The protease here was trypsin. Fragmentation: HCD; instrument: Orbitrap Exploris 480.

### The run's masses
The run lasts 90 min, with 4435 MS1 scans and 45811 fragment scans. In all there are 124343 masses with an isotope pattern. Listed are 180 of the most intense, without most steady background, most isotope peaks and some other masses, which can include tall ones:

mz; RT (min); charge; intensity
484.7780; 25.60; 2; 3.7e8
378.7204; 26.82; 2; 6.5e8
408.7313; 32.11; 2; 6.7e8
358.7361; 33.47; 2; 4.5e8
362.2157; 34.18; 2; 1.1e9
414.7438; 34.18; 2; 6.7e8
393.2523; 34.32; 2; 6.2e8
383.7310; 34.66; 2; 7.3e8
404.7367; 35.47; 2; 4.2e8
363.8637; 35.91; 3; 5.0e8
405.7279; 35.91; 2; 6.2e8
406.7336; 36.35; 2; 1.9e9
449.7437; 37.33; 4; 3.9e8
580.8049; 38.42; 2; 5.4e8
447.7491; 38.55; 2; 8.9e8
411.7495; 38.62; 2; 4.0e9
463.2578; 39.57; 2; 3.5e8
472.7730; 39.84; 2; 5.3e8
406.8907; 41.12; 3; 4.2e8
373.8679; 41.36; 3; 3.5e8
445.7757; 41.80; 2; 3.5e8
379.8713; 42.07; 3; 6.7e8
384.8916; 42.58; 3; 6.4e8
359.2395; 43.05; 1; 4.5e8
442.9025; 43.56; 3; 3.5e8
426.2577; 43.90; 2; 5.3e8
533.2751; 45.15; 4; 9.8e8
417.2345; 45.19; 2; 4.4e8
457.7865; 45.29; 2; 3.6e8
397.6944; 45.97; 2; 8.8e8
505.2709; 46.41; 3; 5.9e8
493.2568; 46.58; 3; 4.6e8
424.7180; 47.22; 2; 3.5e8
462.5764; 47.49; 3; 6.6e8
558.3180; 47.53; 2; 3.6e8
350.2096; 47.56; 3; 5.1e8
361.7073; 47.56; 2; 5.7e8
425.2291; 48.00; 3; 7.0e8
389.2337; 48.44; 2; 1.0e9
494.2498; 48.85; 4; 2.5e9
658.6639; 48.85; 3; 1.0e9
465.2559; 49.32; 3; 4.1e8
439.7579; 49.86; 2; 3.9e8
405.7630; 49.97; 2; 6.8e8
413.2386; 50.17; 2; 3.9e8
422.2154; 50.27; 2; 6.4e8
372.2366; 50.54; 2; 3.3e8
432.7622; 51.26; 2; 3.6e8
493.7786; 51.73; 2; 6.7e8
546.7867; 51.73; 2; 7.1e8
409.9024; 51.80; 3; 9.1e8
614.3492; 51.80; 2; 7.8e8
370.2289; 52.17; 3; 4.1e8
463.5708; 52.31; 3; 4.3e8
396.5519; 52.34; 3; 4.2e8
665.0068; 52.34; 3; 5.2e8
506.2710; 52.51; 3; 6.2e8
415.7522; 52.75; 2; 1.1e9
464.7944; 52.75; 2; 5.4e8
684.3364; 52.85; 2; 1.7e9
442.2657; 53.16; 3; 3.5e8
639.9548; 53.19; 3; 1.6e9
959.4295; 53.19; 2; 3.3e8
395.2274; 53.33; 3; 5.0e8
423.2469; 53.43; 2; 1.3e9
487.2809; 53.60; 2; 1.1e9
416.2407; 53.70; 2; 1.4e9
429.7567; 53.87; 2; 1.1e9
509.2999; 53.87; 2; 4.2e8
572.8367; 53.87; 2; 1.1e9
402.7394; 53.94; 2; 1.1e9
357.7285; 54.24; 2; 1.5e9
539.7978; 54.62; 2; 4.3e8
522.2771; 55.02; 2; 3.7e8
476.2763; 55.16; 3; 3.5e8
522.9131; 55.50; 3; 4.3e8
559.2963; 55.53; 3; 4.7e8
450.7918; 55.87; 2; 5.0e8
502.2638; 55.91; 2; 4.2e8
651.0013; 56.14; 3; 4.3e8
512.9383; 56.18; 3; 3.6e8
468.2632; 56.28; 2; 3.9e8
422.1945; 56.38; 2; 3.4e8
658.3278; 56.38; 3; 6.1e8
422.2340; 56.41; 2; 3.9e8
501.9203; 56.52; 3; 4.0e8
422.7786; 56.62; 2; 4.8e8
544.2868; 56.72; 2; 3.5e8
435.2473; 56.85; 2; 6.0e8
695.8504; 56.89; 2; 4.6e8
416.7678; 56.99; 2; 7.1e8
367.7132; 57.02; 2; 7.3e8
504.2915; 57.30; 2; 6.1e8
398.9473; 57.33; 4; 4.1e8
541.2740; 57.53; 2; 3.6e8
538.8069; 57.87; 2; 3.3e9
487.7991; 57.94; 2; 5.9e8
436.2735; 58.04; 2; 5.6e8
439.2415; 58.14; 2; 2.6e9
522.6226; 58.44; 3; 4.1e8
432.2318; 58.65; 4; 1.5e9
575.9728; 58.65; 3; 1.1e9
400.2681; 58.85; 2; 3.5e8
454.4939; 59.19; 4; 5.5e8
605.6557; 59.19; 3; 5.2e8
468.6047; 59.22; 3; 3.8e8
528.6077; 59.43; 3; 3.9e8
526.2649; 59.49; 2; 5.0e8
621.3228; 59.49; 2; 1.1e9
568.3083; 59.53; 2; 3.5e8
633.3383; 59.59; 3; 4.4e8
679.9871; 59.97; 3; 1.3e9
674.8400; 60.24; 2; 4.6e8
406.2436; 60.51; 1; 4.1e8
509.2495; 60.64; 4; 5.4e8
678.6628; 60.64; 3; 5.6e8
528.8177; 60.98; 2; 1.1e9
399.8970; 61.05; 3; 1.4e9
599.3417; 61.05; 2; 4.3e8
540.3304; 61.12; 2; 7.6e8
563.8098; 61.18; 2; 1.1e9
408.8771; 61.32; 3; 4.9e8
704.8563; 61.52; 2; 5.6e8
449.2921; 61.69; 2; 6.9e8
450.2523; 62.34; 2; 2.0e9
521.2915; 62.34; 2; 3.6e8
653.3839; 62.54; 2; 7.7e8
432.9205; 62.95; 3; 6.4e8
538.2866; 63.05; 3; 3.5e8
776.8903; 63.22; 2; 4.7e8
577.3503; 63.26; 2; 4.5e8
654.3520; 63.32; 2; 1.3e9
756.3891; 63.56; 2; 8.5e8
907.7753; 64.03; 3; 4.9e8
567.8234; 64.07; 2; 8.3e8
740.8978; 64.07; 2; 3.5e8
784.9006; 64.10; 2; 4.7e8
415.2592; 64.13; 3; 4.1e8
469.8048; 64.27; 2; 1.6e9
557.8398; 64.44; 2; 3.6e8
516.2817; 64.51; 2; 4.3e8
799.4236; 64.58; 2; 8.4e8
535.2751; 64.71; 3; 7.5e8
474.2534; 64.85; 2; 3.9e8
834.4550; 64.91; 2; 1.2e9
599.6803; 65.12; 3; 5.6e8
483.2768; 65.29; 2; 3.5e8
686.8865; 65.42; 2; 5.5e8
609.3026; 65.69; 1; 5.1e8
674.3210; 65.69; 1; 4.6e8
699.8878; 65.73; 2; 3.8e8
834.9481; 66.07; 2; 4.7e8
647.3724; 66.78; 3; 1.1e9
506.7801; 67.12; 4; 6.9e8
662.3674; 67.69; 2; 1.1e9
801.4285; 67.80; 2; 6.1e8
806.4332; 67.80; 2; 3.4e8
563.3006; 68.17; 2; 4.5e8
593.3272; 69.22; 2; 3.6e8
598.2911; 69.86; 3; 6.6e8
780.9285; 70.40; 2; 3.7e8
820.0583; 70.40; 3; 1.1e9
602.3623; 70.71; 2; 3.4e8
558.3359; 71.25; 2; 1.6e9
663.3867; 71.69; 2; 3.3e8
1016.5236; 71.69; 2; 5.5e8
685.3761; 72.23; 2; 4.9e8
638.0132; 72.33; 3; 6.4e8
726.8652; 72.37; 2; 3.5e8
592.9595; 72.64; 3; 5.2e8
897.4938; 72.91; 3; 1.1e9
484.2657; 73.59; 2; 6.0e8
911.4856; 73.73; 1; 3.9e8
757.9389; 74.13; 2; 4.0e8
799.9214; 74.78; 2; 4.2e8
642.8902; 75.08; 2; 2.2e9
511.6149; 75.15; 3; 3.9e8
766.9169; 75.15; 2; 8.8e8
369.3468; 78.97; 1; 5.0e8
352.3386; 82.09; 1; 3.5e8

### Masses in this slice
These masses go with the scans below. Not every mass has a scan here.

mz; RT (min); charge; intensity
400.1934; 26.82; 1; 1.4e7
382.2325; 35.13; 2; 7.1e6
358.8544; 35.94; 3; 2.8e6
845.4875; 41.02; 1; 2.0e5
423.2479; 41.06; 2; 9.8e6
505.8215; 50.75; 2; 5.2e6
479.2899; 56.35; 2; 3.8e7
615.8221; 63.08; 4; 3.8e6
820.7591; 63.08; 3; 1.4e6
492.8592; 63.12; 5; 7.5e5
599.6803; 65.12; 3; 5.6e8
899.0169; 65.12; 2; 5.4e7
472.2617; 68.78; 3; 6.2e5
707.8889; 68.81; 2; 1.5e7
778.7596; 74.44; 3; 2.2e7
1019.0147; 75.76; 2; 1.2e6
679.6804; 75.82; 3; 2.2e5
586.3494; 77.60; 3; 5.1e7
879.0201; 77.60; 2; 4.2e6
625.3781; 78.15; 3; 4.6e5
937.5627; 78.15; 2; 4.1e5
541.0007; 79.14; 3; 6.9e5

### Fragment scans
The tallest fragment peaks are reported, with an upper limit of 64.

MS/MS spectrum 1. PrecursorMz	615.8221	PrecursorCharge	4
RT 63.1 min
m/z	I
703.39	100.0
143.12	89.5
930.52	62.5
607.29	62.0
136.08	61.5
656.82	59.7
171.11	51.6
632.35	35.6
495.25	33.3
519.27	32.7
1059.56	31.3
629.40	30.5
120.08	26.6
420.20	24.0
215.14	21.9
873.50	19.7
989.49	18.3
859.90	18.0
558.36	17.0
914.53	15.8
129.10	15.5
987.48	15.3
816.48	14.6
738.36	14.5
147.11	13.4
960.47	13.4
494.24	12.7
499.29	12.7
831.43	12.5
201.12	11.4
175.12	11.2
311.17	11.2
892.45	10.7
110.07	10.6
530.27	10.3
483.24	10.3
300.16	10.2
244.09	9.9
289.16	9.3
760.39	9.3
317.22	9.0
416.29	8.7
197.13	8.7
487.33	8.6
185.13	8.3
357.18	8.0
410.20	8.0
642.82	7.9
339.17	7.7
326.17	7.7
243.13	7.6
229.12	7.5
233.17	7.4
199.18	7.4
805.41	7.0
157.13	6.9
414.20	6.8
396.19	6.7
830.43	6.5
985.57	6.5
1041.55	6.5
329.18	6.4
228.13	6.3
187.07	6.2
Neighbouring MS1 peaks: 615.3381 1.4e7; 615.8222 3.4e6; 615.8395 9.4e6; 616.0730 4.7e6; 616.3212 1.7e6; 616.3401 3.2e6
Annotated peaks: [(607.29, "b10(2+)"), (136.08, "Y immonium"), (656.82, "b11(2+)"), (629.40, "y7"), (859.90, "b15(2+)"), (558.36, "y6"), (914.53, "y10"), (129.10, "y1-H2O"), (987.48, "b8"), (738.36, "b12(2+)"), (147.11, "y1"), (494.24, "b8(2+)"), (110.07, "H immonium"), (300.16, "int(DIA)"), (244.09, "int(AGD)"), (317.22, "y3"), (416.29, "y4"), (487.33, "y5"), (357.18, "int(AGDI)"), (326.17, "int(PEV)"), (985.57, "y11"), (228.13, "int(AVG)")]
Rank 1: HANHREEIPEVYAGDIAAAVGLK
Match probability: 99%

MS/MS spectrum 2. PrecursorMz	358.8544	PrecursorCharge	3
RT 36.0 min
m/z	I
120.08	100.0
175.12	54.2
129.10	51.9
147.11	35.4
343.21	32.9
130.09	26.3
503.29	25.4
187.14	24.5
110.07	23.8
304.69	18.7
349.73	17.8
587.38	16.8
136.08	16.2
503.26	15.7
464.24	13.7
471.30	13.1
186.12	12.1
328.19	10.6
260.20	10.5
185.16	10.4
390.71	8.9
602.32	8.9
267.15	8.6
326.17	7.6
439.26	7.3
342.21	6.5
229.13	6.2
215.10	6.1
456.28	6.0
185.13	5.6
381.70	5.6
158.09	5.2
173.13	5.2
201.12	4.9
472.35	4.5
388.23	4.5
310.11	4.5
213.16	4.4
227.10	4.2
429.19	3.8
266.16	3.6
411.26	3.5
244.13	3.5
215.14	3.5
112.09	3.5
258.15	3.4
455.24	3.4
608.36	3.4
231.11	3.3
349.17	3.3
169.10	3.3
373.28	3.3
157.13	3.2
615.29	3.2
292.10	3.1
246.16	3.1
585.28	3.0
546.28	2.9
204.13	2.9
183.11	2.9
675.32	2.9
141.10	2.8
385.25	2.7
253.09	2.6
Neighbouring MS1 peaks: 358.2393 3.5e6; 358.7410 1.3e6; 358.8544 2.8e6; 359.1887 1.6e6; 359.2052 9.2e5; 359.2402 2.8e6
Annotated peaks: [(120.08, "F immonium"), (175.12, "y1"), (343.21, "y3"), (110.07, "H immonium"), (304.69, "y5(2+)"), (464.24, "y8(2+)"), (471.30, "y4"), (390.71, "y7(2+)"), (267.15, "a2"), (229.13, "y2-NH3"), (381.70, "y7-H2O(2+)"), (158.09, "y1-NH3"), (310.11, "int(GDH)"), (266.16, "int(HK)"), (112.09, "R-NH3 immonium"), (455.24, "y8-H2O(2+)"), (608.36, "y5"), (169.10, "int(PA)"), (246.16, "y2"), (141.10, "int(PA-CO)"), (253.09, "int(DH)")]
Rank 1: FFGDHKPAR
Match probability: 99%

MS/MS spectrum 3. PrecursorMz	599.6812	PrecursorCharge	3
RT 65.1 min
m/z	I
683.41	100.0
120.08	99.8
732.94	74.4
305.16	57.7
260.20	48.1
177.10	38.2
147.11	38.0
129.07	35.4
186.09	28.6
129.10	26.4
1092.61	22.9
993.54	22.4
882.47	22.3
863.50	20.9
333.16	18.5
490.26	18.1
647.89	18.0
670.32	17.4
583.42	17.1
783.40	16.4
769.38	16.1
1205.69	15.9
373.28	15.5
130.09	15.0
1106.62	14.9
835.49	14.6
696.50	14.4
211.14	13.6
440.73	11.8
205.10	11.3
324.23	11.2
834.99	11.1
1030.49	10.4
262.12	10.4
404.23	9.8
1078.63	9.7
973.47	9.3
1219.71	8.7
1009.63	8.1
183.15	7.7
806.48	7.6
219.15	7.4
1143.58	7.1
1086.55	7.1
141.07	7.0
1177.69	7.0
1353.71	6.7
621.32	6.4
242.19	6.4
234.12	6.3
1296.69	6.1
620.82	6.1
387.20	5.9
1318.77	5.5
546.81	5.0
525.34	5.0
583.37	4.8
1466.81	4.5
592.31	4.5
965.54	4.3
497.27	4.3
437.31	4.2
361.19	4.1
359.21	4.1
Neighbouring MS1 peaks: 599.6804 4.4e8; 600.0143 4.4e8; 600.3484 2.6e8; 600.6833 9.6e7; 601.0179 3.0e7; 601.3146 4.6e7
Annotated peaks: [(683.41, "y12(2+)"), (120.08, "F immonium"), (732.94, "y13(2+)"), (305.16, "a4"), (260.20, "y2"), (177.10, "int(GF-CO)"), (147.11, "y1"), (129.07, "b2"), (186.09, "b3"), (129.10, "y1-H2O"), (863.50, "y16(2+)"), (333.16, "b4"), (647.89, "y11(2+)"), (583.42, "y5"), (373.28, "y3"), (130.09, "y1-NH3"), (835.49, "y15(2+)+i"), (696.50, "y6"), (211.14, "int(IP)"), (205.10, "int(GF)"), (324.23, "int(IPL)"), (834.99, "y15(2+)"), (262.12, "int(GGF)"), (1009.63, "y9"), (183.15, "int(IP-CO)"), (806.48, "y14(2+)"), (242.19, "y2-H2O"), (583.37, "y10(2+)"), (437.31, "int(IPLI)"), (361.19, "int(GGFV)")]
Rank 1: AGGFVAERPTDIPLILK
Match probability: 99%

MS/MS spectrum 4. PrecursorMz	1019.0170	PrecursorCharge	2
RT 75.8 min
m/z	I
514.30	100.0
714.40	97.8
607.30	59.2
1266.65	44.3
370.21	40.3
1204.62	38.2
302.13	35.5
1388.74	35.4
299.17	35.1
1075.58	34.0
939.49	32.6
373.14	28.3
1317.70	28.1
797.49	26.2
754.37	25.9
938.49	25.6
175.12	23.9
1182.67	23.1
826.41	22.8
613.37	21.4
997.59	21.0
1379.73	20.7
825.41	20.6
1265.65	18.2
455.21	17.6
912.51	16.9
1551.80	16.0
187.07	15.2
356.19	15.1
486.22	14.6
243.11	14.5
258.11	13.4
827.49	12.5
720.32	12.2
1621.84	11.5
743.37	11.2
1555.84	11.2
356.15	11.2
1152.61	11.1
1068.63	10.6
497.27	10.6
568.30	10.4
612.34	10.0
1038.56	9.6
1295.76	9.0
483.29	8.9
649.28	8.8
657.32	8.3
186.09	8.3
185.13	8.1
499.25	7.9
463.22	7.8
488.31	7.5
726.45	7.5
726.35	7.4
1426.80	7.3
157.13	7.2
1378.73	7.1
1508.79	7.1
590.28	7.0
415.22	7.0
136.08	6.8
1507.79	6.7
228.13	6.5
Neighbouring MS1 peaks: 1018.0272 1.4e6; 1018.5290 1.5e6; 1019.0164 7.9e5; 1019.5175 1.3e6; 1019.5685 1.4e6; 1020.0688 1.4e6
Annotated peaks: [(514.30, "y4"), (1204.62, "y10"), (1388.74, "y12"), (1075.58, "y9"), (373.14, "b4"), (1317.70, "y11"), (797.49, "y7"), (175.12, "y1"), (613.37, "y5"), (912.51, "y8"), (1551.80, "y13"), (187.07, "b2"), (486.22, "b5"), (258.11, "b3"), (720.32, "b7"), (497.27, "y4-NH3"), (649.28, "b6"), (463.22, "int(ADLY)"), (726.45, "y6"), (136.08, "Y immonium")]
Rank 1: DAADLYALEYDALVPLER
Match probability: 99%
Probable co-eluting peptide: AINAIEMINAGLIPEEVLK (2+, m/z 1019.57): b2 185.13, b3 299.17, b4 370.21, b5 483.29, y4 488.31, b6 612.34, y6 714.40, b7 743.37, y7 827.49, y9 997.59, y10 1068.63, y11 1182.67, y12 1295.76, y13 1426.80, y14 1555.84

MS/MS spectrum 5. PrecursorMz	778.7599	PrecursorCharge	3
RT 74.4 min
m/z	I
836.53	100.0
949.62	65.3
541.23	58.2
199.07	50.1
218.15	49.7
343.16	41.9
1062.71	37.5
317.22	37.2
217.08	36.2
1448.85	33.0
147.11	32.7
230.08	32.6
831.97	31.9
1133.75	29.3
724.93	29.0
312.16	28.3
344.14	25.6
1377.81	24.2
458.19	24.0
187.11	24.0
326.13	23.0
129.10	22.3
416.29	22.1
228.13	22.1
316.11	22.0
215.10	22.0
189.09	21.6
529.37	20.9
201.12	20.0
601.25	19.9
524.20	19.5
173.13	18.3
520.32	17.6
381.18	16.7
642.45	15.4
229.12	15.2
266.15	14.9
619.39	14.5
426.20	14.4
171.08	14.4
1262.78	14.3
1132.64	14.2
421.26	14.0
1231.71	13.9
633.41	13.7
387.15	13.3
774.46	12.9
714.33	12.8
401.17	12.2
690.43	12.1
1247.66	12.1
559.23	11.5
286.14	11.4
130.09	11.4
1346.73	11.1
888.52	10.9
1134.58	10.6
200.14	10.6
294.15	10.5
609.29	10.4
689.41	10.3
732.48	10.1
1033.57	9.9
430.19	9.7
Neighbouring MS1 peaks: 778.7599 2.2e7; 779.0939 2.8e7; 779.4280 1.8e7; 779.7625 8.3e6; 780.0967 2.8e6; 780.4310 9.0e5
Annotated peaks: [(836.53, "y8"), (949.62, "y9"), (541.23, "b5-H2O"), (199.07, "b2-H2O"), (218.15, "y2"), (343.16, "int(LND)"), (1062.71, "y10"), (317.22, "y3"), (217.08, "b2"), (1448.85, "y14"), (147.11, "y1"), (230.08, "int(ND)"), (831.97, "y16(2+)"), (724.93, "y14(2+)"), (312.16, "b3-H2O"), (344.14, "int(DID)"), (1377.81, "y13"), (458.19, "int(NDID)"), (187.11, "int(DV-CO)"), (129.10, "y1-H2O"), (416.29, "y4"), (228.13, "int(LN)"), (316.11, "int(ADE)"), (215.10, "int(DV)"), (189.09, "a2"), (529.37, "y5"), (201.12, "y2-NH3"), (642.45, "y6"), (229.12, "int(DI)"), (426.20, "b4-H2O"), (1262.78, "y12"), (421.26, "int(LLGH)"), (387.15, "int(ADEA)"), (774.46, "y15(2+)"), (401.17, "int(DVAD)"), (559.23, "b5"), (286.14, "int(DVA)"), (130.09, "y1-NH3"), (888.52, "y17(2+)"), (200.14, "y2-H2O"), (689.41, "y13(2+)"), (430.19, "int(SLND)")]
Rank 1: ESLNDIDVADEALLGHILVVAK
Match probability: 99%

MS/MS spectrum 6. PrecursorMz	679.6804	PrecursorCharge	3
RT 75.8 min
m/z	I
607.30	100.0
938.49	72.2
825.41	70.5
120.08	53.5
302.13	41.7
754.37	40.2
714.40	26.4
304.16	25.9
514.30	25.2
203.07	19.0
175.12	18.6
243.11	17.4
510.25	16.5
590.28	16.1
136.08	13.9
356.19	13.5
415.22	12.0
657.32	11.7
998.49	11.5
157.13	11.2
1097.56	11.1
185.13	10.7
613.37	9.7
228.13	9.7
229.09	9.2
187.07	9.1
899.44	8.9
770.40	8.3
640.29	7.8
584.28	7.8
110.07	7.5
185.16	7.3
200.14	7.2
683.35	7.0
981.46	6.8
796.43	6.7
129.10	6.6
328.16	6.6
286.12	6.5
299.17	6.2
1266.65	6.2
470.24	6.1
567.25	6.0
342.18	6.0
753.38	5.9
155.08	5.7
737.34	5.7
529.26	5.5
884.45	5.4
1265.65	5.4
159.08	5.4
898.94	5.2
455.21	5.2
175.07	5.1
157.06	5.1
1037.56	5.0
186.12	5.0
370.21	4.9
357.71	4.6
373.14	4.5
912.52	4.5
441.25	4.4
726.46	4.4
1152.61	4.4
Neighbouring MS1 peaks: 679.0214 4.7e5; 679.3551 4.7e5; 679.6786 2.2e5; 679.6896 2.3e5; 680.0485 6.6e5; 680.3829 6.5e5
Same neutral mass as scan 4, at another charge and at about the same time. Shared peaks include that scan's b2, b4, y1, y4, y5, y6 and y8.
Annotated peaks: [(514.30, "y4"), (175.12, "y1"), (136.08, "Y immonium"), (613.37, "y5"), (187.07, "b2"), (159.08, "a2"), (373.14, "b4"), (912.52, "y8"), (726.46, "y6")]
Rank 1: DAADLYALEYDALVPLER
Match probability: 90%
Probable co-eluting peptide: SDVINQINNVLAFPGMFR (3+, m/z 679.02): b2 203.07, b3 302.13, b4 415.22, y4 510.25, b5 529.26, y5 607.30, b6 657.32, y6 754.37, b7 770.40, y7 825.41, b8 884.45, y8 938.49, b9 998.49, y9 1037.56, b10 1097.56, y11 1265.65

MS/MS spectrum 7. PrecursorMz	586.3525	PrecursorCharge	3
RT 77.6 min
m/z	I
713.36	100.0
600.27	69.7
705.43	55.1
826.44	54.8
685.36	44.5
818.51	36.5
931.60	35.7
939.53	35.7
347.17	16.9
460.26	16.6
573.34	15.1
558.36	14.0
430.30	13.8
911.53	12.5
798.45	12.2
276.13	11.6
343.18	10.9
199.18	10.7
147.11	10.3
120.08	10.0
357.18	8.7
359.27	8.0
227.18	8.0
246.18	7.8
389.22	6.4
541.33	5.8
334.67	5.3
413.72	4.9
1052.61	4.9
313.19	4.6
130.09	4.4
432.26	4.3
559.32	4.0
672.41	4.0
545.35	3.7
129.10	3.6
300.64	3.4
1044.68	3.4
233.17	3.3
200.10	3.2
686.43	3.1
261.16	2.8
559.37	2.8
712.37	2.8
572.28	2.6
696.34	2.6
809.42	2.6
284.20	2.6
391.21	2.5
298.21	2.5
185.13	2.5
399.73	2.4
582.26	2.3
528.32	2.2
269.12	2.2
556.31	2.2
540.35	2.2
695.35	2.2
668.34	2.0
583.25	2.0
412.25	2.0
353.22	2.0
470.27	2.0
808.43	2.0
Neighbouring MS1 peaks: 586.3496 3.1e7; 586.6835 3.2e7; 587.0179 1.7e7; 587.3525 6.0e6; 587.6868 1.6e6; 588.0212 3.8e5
Annotated peaks: [(713.36, "b6"), (600.27, "b5"), (705.43, "y6"), (826.44, "b7"), (685.36, "a6"), (818.51, "y7"), (931.60, "y8"), (939.53, "b8"), (347.17, "int(FQA)"), (460.26, "int(IFQA)"), (558.36, "y5"), (430.30, "y4"), (911.53, "a8"), (798.45, "a7"), (276.13, "int(FQ)"), (199.18, "int(IL-CO)"), (147.11, "y1"), (120.08, "F immonium"), (357.18, "b6(2+)"), (359.27, "y3"), (227.18, "int(IL)"), (246.18, "y2"), (389.22, "int(IFQ)"), (541.33, "y5-NH3"), (413.72, "b7(2+)"), (1052.61, "b9"), (313.19, "int(QAL)"), (130.09, "y1-NH3"), (129.10, "y1-H2O"), (300.64, "b5(2+)"), (1044.68, "y9"), (233.17, "int(IF-CO)"), (200.10, "int(QA)"), (261.16, "int(IF)"), (572.28, "a5"), (696.34, "b6-NH3"), (809.42, "b7-NH3"), (284.20, "int(ALV)"), (185.13, "int(AL)"), (582.26, "b5-H2O"), (269.12, "b2-NH3"), (695.35, "b6-H2O"), (583.25, "b5-NH3"), (412.25, "int(ANIL)"), (353.22, "y6(2+)"), (470.27, "b8(2+)"), (808.43, "b7-H2O")]
Rank 1: EREANILLIFQALVK
Match probability: 90%

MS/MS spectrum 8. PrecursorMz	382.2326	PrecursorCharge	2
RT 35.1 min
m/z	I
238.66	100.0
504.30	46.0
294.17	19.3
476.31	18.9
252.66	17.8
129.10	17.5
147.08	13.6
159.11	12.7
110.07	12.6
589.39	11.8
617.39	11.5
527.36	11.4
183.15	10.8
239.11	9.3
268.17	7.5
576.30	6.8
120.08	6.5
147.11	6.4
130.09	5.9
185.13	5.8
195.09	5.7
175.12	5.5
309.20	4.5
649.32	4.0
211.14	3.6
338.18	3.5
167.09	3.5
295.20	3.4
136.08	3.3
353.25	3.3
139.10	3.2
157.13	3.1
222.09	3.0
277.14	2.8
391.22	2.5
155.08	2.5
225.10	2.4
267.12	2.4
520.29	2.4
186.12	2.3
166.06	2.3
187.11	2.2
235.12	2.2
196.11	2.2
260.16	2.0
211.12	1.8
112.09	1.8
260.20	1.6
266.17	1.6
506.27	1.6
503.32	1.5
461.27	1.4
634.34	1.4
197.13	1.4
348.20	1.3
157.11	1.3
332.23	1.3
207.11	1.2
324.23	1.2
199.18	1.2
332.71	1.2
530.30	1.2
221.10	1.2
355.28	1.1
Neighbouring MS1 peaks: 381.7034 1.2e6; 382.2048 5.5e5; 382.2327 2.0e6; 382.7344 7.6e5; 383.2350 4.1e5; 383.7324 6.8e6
Annotated peaks: [(504.30, "b4"), (294.17, "b2"), (476.31, "a4"), (252.66, "b4(2+)"), (147.08, "y2"), (110.07, "H immonium"), (589.39, "a5"), (617.39, "b5"), (309.20, "b5(2+)"), (277.14, "b2-NH3"), (391.22, "b3"), (260.16, "y3"), (112.09, "R-NH3 immonium"), (266.17, "a2"), (348.20, "int(HPI)"), (324.23, "int(PII)")]
Rank 1: RHPIIAG
Match probability: 75%

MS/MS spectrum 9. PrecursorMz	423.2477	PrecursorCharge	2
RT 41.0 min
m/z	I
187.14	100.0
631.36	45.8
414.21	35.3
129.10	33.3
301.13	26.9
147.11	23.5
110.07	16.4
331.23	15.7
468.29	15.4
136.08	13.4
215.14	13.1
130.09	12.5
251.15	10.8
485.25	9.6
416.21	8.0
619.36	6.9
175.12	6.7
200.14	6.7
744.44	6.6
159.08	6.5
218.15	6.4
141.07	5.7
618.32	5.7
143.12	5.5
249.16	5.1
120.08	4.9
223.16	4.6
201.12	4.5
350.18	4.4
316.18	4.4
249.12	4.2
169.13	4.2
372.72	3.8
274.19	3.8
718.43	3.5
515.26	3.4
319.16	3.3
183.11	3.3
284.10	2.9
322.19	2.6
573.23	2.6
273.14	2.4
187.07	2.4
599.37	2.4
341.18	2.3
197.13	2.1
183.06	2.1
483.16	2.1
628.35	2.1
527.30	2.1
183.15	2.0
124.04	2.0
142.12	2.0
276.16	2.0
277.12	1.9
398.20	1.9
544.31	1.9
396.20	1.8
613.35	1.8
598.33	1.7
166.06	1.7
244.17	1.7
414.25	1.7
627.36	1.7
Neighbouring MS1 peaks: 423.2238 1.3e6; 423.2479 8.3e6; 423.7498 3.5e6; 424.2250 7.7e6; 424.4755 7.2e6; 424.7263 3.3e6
Annotated peaks: [(187.14, "a2"), (631.36, "y5"), (414.21, "int(LYH)"), (129.10, "y1-H2O"), (301.13, "int(YH)"), (147.11, "y1"), (110.07, "H immonium"), (331.23, "y3"), (468.29, "y4"), (136.08, "Y immonium"), (215.14, "b2"), (130.09, "y1-NH3"), (251.15, "int(HL)"), (485.25, "int(YHLA)"), (200.14, "y2-H2O"), (744.44, "y6"), (218.15, "y2"), (223.16, "int(HL-CO)"), (201.12, "y2-NH3"), (316.18, "y5(2+)"), (372.72, "y6(2+)"), (515.26, "b4"), (322.19, "int(HLA)"), (273.14, "int(YH-CO)"), (197.13, "b2-H2O"), (628.35, "b5"), (527.30, "int(LYHL)")]
Rank 1: TLYHLAK
Match probability: 99%

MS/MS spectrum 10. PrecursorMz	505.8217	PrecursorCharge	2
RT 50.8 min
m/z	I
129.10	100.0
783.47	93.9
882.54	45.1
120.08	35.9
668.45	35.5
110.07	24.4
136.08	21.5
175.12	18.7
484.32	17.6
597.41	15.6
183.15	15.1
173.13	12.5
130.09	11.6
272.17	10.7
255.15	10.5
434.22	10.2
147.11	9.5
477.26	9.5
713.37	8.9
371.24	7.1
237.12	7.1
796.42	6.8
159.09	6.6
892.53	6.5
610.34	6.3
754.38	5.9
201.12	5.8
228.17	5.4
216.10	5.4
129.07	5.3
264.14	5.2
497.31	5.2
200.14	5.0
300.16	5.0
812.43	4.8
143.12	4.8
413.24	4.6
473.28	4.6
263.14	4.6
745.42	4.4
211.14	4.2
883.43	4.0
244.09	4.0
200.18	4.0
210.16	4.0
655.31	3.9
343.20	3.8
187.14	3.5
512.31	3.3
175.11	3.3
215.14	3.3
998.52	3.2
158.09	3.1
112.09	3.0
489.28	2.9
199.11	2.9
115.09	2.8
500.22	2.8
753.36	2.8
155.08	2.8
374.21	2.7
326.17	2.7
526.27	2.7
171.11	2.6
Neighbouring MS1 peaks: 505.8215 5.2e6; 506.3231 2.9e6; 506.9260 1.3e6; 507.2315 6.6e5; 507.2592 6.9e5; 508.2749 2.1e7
Annotated peaks: no ion series assigned
Rank 1: not identified

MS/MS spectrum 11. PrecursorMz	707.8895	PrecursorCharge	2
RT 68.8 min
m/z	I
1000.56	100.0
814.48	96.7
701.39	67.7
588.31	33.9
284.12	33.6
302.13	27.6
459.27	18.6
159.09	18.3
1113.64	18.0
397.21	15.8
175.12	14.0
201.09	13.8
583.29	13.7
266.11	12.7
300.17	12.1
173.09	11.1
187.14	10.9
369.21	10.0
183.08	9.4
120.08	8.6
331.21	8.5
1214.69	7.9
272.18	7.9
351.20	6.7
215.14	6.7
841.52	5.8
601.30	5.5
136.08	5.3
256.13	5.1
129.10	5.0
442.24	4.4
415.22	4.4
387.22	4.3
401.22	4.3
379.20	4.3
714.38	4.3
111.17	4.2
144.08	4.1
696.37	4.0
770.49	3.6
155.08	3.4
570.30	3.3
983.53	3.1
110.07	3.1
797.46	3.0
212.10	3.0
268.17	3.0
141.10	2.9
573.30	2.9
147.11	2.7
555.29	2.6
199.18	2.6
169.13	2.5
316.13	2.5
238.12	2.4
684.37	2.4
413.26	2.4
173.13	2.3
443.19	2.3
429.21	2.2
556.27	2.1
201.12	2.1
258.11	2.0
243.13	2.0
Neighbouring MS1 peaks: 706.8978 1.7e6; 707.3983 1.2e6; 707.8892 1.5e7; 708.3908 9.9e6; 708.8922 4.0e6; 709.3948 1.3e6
Annotated peaks: [(1000.56, "y8"), (814.48, "y7"), (701.39, "y6"), (588.31, "y5"), (284.12, "b3-H2O"), (302.13, "b3"), (459.27, "y4"), (159.09, "W immonium"), (1113.64, "y9"), (397.21, "b4-H2O"), (175.12, "y1"), (201.09, "b2"), (583.29, "b5-H2O"), (300.17, "int(LW)"), (173.09, "a2"), (187.14, "int(TL-CO)"), (183.08, "b2-H2O"), (331.21, "y3"), (1214.69, "y10"), (272.18, "int(LW-CO)"), (351.20, "y6(2+)"), (215.14, "int(TL)"), (601.30, "b5"), (442.24, "y4-NH3"), (415.22, "b4"), (387.22, "a4"), (401.22, "int(TLW)"), (714.38, "b6"), (696.37, "b6-H2O"), (570.30, "y5-H2O"), (983.53, "y8-NH3"), (797.46, "y7-NH3"), (573.30, "a5"), (684.37, "y6-NH3"), (413.26, "int(LWL)"), (258.11, "int(EQ)"), (243.13, "int(IE)")]
Rank 1: EATLWLIEQGVR
Match probability: 99%

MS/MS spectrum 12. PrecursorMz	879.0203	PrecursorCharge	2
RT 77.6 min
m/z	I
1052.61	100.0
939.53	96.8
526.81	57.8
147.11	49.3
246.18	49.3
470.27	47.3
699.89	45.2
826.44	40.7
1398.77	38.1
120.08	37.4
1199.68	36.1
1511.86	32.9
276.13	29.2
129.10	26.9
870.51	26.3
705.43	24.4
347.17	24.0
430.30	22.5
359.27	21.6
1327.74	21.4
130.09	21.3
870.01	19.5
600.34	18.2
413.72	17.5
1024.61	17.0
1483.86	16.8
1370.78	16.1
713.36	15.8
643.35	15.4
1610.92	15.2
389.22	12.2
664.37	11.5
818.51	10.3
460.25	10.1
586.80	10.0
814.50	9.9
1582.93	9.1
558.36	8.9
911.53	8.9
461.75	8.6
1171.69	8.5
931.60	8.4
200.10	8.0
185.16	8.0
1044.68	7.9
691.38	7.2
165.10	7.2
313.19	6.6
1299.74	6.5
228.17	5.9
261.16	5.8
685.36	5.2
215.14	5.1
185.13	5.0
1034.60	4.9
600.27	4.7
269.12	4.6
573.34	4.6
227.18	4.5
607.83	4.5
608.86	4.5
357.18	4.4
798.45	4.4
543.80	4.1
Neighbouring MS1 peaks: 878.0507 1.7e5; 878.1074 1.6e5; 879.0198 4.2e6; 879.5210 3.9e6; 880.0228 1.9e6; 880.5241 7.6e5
The same neutral mass as scan 7, at another charge and at about the same time. Recurring here: scan 7's y2, y3, y4, y5, y6, y7, y8 and y9.
Annotated peaks: [(1052.61, "b9"), (939.53, "b8"), (526.81, "b9(2+)"), (147.11, "y1"), (246.18, "y2"), (470.27, "b8(2+)"), (699.89, "b12(2+)"), (826.44, "b7"), (1398.77, "b12"), (120.08, "F immonium"), (1199.68, "b10"), (1511.86, "b13"), (276.13, "int(FQ)"), (129.10, "y1-H2O"), (870.51, "precursor-NH3(2+)"), (705.43, "y6"), (347.17, "int(FQA)"), (430.30, "y4"), (359.27, "y3"), (1327.74, "b11"), (130.09, "y1-NH3"), (870.01, "precursor-H2O(2+)"), (600.34, "b10(2+)"), (413.72, "b7(2+)"), (1024.61, "a9"), (1483.86, "a13"), (1370.78, "a12"), (713.36, "b6"), (1610.92, "b14"), (389.22, "int(IFQ)"), (664.37, "b11(2+)"), (818.51, "y7"), (460.25, "int(IFQA)"), (814.50, "y14(2+)"), (1582.93, "a14"), (558.36, "y5"), (911.53, "a8"), (461.75, "b8-NH3(2+)"), (1171.69, "a10"), (931.60, "y8"), (200.10, "int(QA)"), (1044.68, "y9"), (691.38, "b12-NH3(2+)"), (313.19, "int(QAL)"), (1299.74, "a11"), (228.17, "y2-H2O"), (261.16, "int(IF)"), (685.36, "a6"), (185.13, "int(AL)"), (1034.60, "b9-H2O"), (600.27, "b5"), (269.12, "b2-NH3"), (227.18, "int(IL)"), (798.45, "a7")]
Rank 1: EREANILLIFQALVK
Match probability: 99%

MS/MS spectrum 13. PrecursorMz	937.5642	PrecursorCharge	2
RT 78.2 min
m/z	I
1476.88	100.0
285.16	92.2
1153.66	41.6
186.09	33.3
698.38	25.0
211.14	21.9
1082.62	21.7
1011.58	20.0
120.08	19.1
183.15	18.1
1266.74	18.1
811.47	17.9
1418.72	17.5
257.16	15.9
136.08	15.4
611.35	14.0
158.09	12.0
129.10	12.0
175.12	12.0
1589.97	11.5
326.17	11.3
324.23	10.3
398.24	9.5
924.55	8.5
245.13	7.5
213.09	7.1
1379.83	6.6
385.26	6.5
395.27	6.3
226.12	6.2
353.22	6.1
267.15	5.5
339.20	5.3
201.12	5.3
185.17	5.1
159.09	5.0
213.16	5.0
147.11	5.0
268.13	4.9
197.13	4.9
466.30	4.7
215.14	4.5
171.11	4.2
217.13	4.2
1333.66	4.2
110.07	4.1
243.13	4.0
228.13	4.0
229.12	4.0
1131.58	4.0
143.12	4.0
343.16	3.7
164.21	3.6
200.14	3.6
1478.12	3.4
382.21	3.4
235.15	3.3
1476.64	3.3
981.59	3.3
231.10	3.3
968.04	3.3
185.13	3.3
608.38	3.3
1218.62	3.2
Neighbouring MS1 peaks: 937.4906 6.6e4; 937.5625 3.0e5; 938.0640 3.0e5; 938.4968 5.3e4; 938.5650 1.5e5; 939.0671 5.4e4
Annotated peaks: [(1476.88, "y14"), (285.16, "b3"), (1153.66, "y11"), (186.09, "b2"), (698.38, "y6"), (211.14, "int(LP)"), (1082.62, "y10"), (1011.58, "y9"), (183.15, "int(LP-CO)"), (1266.74, "y12"), (811.47, "y7"), (257.16, "a3"), (611.35, "y5"), (158.09, "a2"), (175.12, "y1"), (1589.97, "y15"), (324.23, "int(LPL)"), (398.24, "b4"), (924.55, "y8"), (1379.83, "y13"), (385.26, "y3"), (395.27, "int(PLIA)"), (267.15, "b3-H2O"), (201.12, "int(SL)"), (185.17, "int(VL-CO)"), (213.16, "int(VL)"), (268.13, "b3-NH3"), (466.30, "int(PLIAA)"), (171.11, "int(AV)"), (143.12, "int(AV-CO)"), (185.13, "int(IA)"), (608.38, "b6")]
Rank 1: NAVLPLIAASLLSPEPIR
Match probability: 99%

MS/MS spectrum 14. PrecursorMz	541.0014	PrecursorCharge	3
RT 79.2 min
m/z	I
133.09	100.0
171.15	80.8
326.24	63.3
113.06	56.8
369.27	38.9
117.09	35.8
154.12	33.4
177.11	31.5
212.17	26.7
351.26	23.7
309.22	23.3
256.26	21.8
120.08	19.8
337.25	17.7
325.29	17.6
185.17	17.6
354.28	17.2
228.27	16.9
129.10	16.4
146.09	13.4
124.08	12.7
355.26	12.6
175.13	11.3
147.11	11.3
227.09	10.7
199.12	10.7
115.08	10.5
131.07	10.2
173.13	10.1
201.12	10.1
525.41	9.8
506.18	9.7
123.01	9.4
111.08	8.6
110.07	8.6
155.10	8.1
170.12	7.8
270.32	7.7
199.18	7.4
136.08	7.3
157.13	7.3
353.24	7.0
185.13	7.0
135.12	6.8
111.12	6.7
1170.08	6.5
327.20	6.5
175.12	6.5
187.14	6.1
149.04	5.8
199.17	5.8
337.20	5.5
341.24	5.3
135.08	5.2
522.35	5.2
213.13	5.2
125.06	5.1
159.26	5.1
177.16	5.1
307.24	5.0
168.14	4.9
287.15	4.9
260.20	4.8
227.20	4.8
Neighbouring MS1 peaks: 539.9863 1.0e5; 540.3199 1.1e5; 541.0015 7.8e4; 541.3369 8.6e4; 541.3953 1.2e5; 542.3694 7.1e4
Annotated peaks: no ion series assigned
Rank 1: none found

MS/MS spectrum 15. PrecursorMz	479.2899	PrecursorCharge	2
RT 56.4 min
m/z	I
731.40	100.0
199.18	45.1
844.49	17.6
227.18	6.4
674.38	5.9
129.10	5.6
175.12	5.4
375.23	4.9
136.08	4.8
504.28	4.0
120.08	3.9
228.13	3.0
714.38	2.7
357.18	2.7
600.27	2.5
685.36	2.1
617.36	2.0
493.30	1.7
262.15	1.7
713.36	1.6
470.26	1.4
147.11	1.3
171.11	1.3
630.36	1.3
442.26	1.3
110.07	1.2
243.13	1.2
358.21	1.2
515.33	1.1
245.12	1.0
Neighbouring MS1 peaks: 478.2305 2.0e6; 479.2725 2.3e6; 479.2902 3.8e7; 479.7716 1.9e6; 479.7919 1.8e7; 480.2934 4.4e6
Annotated peaks: [(731.40, "y7"), (199.18, "a2"), (844.49, "y8"), (227.18, "b2"), (674.38, "y6"), (175.12, "y1"), (375.23, "y3"), (504.28, "y4"), (228.13, "int(IGG)"), (714.38, "y7-NH3"), (357.18, "int(GGLE)"), (617.36, "y5"), (262.15, "y2"), (171.11, "int(IG)"), (243.13, "int(LE)"), (358.21, "y3-NH3"), (245.12, "y2-NH3")]
Rank 1: IIGGLELSR
Match probability: 99%

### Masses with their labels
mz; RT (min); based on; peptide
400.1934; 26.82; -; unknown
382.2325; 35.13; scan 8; RHPIIAG (uncertain)
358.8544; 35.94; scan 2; FFGDHKPAR
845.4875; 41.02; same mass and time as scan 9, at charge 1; TLYHLAK
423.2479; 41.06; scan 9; TLYHLAK
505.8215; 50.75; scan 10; unknown
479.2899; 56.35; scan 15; IIGGLELSR
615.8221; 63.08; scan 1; HANHREEIPEVYAGDIAAAVGLK
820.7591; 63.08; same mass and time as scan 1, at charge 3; HANHREEIPEVYAGDIAAAVGLK
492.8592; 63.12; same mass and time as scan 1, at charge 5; HANHREEIPEVYAGDIAAAVGLK
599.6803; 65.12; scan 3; AGGFVAERPTDIPLILK
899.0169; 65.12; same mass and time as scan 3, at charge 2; AGGFVAERPTDIPLILK
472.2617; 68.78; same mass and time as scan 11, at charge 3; EATLWLIEQGVR
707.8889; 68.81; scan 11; EATLWLIEQGVR
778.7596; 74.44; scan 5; ESLNDIDVADEALLGHILVVAK
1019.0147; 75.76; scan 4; DAADLYALEYDALVPLER
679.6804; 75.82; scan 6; DAADLYALEYDALVPLER
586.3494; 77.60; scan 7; EREANILLIFQALVK
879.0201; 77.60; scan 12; EREANILLIFQALVK
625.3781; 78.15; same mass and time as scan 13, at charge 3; NAVLPLIAASLLSPEPIR
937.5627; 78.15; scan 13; NAVLPLIAASLLSPEPIR
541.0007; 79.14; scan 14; unknown